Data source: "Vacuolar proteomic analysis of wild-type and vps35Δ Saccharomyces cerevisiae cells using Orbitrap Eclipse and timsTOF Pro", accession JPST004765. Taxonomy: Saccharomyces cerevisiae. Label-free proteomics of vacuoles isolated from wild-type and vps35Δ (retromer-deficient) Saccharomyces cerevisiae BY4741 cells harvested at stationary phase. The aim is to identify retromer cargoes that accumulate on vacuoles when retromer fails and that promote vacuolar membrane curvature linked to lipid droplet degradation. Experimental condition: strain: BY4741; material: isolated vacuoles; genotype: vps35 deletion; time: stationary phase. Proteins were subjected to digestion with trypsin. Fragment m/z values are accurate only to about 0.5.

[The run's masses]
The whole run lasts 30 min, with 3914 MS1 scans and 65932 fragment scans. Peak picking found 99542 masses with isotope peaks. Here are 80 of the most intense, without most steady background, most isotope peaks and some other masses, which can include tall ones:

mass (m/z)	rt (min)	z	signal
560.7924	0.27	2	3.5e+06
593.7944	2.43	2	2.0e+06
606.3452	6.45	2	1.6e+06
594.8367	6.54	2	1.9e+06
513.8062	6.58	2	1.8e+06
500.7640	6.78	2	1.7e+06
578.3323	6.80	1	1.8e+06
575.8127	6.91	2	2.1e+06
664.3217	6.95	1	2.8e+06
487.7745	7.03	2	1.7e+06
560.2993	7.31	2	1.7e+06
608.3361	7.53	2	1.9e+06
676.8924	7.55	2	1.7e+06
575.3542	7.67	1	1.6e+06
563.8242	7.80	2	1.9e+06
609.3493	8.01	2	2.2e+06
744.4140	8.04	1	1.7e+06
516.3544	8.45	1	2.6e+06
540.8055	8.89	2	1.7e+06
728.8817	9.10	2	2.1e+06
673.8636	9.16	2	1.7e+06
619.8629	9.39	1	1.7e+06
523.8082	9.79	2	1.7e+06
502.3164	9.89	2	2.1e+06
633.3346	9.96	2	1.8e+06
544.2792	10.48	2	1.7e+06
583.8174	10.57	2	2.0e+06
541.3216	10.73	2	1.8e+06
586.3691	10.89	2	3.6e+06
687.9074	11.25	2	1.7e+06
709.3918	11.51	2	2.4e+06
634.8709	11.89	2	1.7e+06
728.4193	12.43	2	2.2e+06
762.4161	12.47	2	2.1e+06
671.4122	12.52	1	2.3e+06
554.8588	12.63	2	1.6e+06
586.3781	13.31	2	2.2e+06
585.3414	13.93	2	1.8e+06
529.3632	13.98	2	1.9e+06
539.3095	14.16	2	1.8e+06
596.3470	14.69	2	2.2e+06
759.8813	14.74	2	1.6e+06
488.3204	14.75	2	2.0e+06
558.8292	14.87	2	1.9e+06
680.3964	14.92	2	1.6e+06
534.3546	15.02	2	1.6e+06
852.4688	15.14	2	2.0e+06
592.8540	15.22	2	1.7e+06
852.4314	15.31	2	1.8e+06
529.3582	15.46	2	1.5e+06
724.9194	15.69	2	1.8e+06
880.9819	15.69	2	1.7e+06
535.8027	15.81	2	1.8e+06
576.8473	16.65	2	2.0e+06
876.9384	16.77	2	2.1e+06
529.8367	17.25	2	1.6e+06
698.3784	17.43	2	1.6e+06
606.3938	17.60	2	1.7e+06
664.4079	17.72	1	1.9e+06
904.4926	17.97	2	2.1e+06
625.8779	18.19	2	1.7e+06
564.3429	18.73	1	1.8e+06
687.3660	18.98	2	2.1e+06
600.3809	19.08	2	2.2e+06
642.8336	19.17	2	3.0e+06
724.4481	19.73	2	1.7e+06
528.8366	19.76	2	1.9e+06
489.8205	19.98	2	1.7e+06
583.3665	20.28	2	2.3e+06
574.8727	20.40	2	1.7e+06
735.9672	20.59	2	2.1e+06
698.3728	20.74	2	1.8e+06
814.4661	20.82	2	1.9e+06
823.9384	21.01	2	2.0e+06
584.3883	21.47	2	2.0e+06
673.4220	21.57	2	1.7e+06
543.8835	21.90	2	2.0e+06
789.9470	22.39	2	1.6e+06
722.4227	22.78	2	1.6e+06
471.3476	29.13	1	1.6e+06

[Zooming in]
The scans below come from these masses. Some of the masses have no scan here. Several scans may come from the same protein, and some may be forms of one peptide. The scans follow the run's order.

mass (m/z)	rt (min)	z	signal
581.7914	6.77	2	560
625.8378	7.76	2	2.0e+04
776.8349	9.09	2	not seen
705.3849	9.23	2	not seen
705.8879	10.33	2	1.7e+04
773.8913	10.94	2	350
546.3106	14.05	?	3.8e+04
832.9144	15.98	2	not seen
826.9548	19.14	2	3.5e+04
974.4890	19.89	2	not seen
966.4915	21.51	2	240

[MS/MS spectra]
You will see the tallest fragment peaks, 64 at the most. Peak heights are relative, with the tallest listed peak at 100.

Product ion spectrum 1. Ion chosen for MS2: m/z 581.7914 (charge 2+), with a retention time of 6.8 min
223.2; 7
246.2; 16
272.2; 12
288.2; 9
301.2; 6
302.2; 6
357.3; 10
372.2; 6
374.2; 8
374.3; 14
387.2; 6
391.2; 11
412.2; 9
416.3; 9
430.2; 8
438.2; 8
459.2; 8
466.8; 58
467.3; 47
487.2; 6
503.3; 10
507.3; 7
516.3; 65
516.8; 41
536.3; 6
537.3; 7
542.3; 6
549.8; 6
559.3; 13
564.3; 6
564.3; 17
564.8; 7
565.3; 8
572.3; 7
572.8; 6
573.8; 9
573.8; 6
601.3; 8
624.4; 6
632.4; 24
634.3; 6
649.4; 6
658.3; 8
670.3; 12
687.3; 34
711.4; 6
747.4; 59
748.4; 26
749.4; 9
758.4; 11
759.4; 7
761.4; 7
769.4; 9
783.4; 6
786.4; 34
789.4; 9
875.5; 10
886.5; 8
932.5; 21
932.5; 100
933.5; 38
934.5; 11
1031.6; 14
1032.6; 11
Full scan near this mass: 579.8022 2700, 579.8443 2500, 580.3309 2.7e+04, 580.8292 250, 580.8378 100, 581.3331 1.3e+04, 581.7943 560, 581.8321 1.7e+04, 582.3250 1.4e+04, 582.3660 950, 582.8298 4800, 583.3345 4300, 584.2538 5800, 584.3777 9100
Peptide: MVGKDEEQVK
Probability correct: 0.99
Source protein: Glucose-6-phosphate isomerase (PGI1, P12709)
Fragment matches: y2 = 246.2, y3 = 374.3, y4 = 503.3, y5 = 632.4, y6 = 747.4, y7 = 875.5, y8 = 932.5, y8(2+) = 466.8, y9 = 1031.6, y9(2+) = 516.3, b3 = 288.2, b4 = 416.3, b7 = 789.4, y3-NH3 = 357.3, a7 = 761.4, p-H2O(2+) = 572.8, y6 M+1 = 748.4, y8 M+1 = 933.5, y9 M+1 = 1032.6

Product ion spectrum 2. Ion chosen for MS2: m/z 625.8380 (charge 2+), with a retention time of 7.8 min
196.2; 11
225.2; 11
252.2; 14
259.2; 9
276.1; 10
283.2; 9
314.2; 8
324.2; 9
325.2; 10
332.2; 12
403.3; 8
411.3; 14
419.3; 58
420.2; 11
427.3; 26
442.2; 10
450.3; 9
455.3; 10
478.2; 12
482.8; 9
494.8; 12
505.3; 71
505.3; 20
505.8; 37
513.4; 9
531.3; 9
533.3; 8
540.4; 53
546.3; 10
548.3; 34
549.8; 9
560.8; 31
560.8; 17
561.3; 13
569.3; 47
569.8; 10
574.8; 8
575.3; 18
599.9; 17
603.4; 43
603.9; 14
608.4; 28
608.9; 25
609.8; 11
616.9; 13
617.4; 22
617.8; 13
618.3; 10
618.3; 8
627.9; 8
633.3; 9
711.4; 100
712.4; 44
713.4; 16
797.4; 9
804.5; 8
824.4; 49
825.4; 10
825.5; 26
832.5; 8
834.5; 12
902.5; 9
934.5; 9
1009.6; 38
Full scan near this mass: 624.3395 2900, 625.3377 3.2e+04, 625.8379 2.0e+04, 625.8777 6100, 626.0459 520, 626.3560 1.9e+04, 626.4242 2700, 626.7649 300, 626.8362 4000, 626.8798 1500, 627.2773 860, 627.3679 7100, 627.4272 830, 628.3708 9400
Peptide: LQK[+57.0215]IYESQGK
Probability correct: 0.90
Source protein: Glucose-6-phosphate isomerase (PGI1, P12709)
Fragment matches: y3 = 332.2, y4 = 419.3, y5 = 548.3, y6 = 711.4, y7 = 824.4, y8 = 1009.6, y8(2+) = 505.3, y9(2+) = 569.3, b3 = 427.3, b4 = 540.4, b6 = 832.5, y3-H2O = 314.2, y5-NH3 = 531.3, b2-NH3 = 225.2, b7-NH3 = 902.5, a6 = 804.5, p-H2O(2+) = 616.9, y4 M+1 = 420.2, y6 M+1 = 712.4, y7 M+1 = 825.4

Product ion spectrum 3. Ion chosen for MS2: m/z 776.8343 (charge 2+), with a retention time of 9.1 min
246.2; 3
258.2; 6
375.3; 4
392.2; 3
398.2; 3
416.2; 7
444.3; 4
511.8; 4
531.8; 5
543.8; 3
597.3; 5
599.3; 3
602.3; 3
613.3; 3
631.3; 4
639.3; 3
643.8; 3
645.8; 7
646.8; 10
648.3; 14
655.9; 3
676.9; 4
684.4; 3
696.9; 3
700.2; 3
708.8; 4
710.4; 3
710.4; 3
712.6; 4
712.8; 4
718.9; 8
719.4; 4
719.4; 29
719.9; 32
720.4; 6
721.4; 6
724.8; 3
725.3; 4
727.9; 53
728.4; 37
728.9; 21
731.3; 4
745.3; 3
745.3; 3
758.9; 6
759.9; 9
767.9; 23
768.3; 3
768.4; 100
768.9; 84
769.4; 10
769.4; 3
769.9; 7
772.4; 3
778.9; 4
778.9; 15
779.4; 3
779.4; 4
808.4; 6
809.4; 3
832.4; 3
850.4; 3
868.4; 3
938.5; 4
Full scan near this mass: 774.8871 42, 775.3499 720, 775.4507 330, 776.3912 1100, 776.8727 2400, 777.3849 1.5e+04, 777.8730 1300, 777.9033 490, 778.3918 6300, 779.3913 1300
Peptide: unassigned

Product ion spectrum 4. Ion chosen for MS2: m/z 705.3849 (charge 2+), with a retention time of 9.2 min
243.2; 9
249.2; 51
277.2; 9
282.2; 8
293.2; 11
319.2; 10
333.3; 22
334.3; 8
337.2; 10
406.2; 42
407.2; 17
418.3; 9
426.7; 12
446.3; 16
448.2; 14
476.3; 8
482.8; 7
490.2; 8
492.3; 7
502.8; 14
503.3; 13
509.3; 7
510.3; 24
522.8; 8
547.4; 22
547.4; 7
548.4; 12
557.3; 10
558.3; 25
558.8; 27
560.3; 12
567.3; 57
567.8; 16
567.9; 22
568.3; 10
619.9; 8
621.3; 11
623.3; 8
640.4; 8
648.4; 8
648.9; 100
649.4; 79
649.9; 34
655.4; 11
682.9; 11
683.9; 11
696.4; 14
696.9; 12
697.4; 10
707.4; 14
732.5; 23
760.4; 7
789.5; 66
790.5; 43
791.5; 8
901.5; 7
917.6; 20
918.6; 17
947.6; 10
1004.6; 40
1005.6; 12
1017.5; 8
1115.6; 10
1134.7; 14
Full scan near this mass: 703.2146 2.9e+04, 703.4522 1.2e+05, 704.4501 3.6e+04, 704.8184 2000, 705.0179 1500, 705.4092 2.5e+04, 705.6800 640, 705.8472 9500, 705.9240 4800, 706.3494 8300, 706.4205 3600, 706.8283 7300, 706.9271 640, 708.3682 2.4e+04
Peptide: IYESQGK[+57.0215]TLSVK
Probability correct: 0.90
Source protein: Glucose-6-phosphate isomerase (PGI1, P12709)
Fragment matches: y3 = 333.3, y4 = 446.3, y5 = 547.4, y6 = 732.5, y7 = 789.5, y8 = 917.6, y9 = 1004.6, y9(2+) = 502.8, y10(2+) = 567.3, y11(2+) = 648.9, b2 = 277.2, b3 = 406.2, b5 = 621.3, b8(2+) = 482.8, y10-H2O = 1115.6, a2 = 249.2, p-H2O(2+) = 696.4, y7 M+1 = 790.5, y9 M+1 = 1005.6

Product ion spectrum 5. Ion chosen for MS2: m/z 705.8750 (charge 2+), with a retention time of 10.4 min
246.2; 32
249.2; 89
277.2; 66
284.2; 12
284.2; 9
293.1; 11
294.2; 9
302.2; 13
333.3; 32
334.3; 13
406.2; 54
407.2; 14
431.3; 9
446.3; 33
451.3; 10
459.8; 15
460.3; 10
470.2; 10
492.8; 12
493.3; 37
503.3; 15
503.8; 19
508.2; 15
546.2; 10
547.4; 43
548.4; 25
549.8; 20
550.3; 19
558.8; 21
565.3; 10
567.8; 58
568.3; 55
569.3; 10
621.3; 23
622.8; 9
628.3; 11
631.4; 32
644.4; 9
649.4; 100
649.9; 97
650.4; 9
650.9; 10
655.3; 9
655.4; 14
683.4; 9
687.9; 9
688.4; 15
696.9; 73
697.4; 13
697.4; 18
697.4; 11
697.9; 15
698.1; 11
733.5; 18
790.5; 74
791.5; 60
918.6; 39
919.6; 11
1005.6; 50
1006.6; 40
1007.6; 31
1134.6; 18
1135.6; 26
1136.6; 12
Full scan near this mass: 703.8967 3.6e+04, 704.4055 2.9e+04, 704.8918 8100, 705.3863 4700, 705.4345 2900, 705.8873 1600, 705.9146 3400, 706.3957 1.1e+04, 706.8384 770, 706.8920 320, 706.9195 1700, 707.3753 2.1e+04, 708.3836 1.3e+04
Relative to scan 4, this peptide measures about 0.98 Da heavier. Recurring here: scan 4's b3, b5, y3, y4, y5, y9(2+), y10(2+) and y11(2+).
Peptide: IYESQGK[+58.0055]TLSVK
Probability correct: 0.75
Source protein: Glucose-6-phosphate isomerase (PGI1, P12709), if the peptide is right
Fragment matches: y2 = 246.2, y3 = 333.3, y4 = 446.3, y5 = 547.4, y6 = 733.5, y7 = 790.5, y8 = 918.6, y8(2+) = 459.8, y9 = 1005.6, y9(2+) = 503.3, y10 = 1134.6, y10(2+) = 567.8, y11(2+) = 649.4, b2 = 277.2, b3 = 406.2, b4 = 493.3, b5 = 621.3, a2 = 249.2, p-H2O(2+) = 696.9, b3 M+1 = 407.2, y8 M+1 = 919.6, y9 M+1 = 1006.6

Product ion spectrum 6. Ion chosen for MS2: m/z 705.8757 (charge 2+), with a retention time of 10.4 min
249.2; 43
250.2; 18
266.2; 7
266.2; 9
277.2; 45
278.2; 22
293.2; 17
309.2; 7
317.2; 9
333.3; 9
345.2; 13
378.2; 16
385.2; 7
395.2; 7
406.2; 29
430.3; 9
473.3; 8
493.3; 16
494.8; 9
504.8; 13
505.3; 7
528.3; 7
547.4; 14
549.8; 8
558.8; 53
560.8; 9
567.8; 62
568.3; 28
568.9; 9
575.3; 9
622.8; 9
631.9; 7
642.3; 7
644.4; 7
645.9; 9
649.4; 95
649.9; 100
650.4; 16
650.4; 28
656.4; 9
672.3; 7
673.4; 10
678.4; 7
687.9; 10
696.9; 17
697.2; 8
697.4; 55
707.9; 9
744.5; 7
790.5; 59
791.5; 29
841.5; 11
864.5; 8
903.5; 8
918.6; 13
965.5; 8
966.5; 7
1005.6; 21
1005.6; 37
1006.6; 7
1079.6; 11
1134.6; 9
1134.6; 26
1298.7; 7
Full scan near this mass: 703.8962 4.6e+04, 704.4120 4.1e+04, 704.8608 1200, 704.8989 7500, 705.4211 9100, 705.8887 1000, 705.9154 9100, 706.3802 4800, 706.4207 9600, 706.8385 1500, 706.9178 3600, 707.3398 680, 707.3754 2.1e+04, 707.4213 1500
Compared with scan 4, the neutral mass is about 0.98 Da heavier. Recurring here: scan 4's b2, b3, y3, y5, y10(2+) and y11(2+).
Peptide: IYESQGK[+58.0055]TLSVK
Probability correct: 0.75
Source protein: Glucose-6-phosphate isomerase (PGI1, P12709), if the peptide is right
Fragment matches: y3 = 333.3, y5 = 547.4, y7 = 790.5, y8 = 918.6, y9 = 1005.6, y10 = 1134.6, y10(2+) = 567.8, y11(2+) = 649.4, b2 = 277.2, b3 = 406.2, b4 = 493.3, b6 = 678.4, b7 = 864.5, b8 = 965.5, y10-H2O(2+) = 558.8, a2 = 249.2, a3 = 378.2, p-H2O(2+) = 696.9, y7 M+1 = 791.5, y9 M+1 = 1006.6

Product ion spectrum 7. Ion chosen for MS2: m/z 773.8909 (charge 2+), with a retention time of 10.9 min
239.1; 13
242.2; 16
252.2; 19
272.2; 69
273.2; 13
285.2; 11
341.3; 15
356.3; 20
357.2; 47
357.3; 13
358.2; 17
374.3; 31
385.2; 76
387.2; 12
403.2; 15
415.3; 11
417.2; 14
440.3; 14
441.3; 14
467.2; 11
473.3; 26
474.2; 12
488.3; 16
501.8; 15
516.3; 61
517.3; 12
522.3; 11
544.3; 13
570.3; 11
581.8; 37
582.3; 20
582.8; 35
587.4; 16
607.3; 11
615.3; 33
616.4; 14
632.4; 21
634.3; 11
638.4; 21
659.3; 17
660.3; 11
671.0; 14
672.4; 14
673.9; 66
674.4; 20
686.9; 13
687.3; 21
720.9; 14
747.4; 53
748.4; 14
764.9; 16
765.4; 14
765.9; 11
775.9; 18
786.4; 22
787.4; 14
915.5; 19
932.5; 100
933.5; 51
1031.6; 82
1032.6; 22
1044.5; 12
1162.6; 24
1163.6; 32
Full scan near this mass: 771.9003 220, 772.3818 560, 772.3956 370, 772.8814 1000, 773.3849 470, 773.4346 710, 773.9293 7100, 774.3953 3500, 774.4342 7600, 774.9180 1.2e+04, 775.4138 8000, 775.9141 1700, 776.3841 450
Compared with scan 1, this peptide measures about 384.20 Da heavier. Shared peaks include scan 1's y3, y5, y6, y8 and y9. Shifted by that mass: that scan's b3 to 672.4 (b7 here).
Peptide: AEALMVGKDEEQVK
Probability correct: 0.99
Source protein: Glucose-6-phosphate isomerase (PGI1, P12709)
Fragment matches: y3 = 374.3, y5 = 632.4, y6 = 747.4, y8 = 932.5, y9 = 1031.6, y10 = 1162.6, y10(2+) = 581.8, y11(2+) = 638.4, y12(2+) = 673.9, b3 = 272.2, b4 = 385.2, b5 = 516.3, b6 = 615.3, b7 = 672.4, b9 = 915.5, b10 = 1044.5, y3-H2O = 356.3, a5 = 488.3, a6 = 587.4, a4 or y3-NH3 = 357.2, p-H2O(2+) = 764.9, b5 M+1 = 517.3, b6 M+1 = 616.4, y6 M+1 = 748.4, y8 M+1 = 933.5, y9 M+1 = 1032.6

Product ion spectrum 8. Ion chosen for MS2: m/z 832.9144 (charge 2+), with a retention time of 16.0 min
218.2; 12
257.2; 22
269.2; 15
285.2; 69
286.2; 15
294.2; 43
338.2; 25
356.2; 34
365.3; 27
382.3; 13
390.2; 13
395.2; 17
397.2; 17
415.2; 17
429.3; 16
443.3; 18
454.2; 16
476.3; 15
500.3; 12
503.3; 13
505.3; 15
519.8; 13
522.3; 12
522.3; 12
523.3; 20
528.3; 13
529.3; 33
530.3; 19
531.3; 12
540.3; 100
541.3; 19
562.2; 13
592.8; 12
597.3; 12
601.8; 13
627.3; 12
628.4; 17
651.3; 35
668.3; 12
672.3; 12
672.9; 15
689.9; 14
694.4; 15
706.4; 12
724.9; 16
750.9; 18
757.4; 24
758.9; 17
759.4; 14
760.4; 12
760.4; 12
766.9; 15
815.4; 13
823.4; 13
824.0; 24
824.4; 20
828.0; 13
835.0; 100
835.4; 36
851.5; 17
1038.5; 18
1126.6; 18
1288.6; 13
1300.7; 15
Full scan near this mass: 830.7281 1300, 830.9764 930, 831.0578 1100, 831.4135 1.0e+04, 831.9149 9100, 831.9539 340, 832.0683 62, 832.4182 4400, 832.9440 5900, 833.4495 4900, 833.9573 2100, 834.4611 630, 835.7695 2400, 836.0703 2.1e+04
Peptide: HFAALSTNETEVAKF
Probability correct: 0.99
Source protein: Glucose-6-phosphate isomerase (PGI1, P12709)
Fragment matches: y2 = 294.2, y3 = 365.3, y6 = 694.4, y7 = 823.4, y9 = 1038.5, y9(2+) = 519.8, b2 = 285.2, b3 = 356.2, b5 = 540.3, b6 = 627.3, b12 = 1300.7, b3-H2O = 338.2, b5-H2O = 522.3, a2 = 257.2, p-H2O(2+) = 824.0, b5 M+1 = 541.3

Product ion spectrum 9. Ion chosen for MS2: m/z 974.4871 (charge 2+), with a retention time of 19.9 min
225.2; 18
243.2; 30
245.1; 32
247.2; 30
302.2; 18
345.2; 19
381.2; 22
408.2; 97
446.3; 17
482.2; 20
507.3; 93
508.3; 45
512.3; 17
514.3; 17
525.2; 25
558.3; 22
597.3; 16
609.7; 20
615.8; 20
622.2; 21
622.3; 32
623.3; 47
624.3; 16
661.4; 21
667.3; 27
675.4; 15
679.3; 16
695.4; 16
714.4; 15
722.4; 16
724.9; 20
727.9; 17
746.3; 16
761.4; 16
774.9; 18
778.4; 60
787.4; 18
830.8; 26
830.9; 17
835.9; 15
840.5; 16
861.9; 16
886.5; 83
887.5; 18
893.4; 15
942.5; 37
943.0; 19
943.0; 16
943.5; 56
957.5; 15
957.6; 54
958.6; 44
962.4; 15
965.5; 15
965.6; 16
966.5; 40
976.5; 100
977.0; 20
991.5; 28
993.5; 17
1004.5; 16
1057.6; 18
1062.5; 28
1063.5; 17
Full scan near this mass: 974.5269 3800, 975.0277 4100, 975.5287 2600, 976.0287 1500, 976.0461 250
Peptide: PM[+15.9949]YVDGVNVAPEVDSVLK
Probability correct: 0.98
Source protein: Glucose-6-phosphate isomerase (PGI1, P12709)
Fragment matches: y4 = 446.3, y8 = 886.5, y9 = 957.6, b2 = 245.1, b3 = 408.2, b4 = 507.3, b5 = 622.3, b6 = 679.3, b7 = 778.4, b9 = 991.5, b10 = 1062.5, y2-NH3 = 243.2, p-H2O(2+) = 965.6, y8 M+1 = 887.5, b10 M+1 = 1063.5

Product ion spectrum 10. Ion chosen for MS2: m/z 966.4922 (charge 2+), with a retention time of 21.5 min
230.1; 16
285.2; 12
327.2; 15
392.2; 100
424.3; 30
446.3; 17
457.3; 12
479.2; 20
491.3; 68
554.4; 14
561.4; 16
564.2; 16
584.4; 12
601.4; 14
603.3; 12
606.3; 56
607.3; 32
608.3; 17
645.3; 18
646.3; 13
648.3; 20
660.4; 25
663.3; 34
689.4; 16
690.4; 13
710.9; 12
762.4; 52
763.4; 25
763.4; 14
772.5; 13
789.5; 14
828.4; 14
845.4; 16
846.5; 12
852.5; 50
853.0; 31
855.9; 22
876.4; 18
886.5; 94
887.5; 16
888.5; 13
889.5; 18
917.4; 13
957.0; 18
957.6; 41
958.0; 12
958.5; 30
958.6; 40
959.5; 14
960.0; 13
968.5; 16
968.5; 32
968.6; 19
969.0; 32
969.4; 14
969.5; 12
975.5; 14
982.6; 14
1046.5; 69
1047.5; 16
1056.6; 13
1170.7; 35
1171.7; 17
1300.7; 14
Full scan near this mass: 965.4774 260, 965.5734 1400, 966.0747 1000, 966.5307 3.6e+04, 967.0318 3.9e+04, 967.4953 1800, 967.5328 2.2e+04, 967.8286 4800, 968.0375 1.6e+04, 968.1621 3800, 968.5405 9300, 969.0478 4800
Against scan 9, this peptide measures about 15.99 Da lighter. The peaks in common include scan 9's y4 and y8. Moved by the same mass: that scan's b3 to 392.2, b4 to 491.3, b5 to 606.3, b6 to 663.3, b7 to 762.4.
Peptide: PMYVDGVNVAPEVDSVLK
Probability correct: 0.99
Source protein: Glucose-6-phosphate isomerase (PGI1, P12709)
Fragment matches: y4 = 446.3, y5 = 561.4, y6 = 660.4, y7 = 789.5, y8 = 886.5, y10 = 1056.6, y11 = 1170.7, y16(2+) = 852.5, b3 = 392.2, b4 = 491.3, b5 = 606.3, b6 = 663.3, b7 = 762.4, b8 = 876.4, b9 = 975.5, b10 = 1046.5, y7-NH3 = 772.5, b6-H2O = 645.3, b7 M+1 = 763.4, y8 M+1 = 887.5, b10 M+1 = 1047.5, y11 M+1 = 1171.7

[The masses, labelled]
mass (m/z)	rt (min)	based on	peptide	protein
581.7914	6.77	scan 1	MVGKDEEQVK	PGI1
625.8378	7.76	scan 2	LQK[+57.0215]IYESQGK	PGI1
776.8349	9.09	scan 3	unlabelled	-
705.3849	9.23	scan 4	IYESQGK[+57.0215]TLSVK	PGI1
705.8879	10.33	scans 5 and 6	IYESQGK[+58.0055]TLSVK (uncertain)	PGI1, if the peptide is right
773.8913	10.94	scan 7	AEALMVGKDEEQVK	PGI1
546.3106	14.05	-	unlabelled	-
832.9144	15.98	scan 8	HFAALSTNETEVAKF	PGI1
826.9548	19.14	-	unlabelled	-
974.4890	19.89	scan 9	PM[+15.9949]YVDGVNVAPEVDSVLK	PGI1
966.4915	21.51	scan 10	PMYVDGVNVAPEVDSVLK	PGI1

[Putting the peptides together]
- Scans 1, 2, 4, 7, 8, 9 and 10: 6 peptides of Glucose-6-phosphate isomerase (PGI1, P12709). These scans cover residues 21-35, 119-136, 251-265 and 442-455 of its 554 residues. Scans 5 and 6 may belong here too.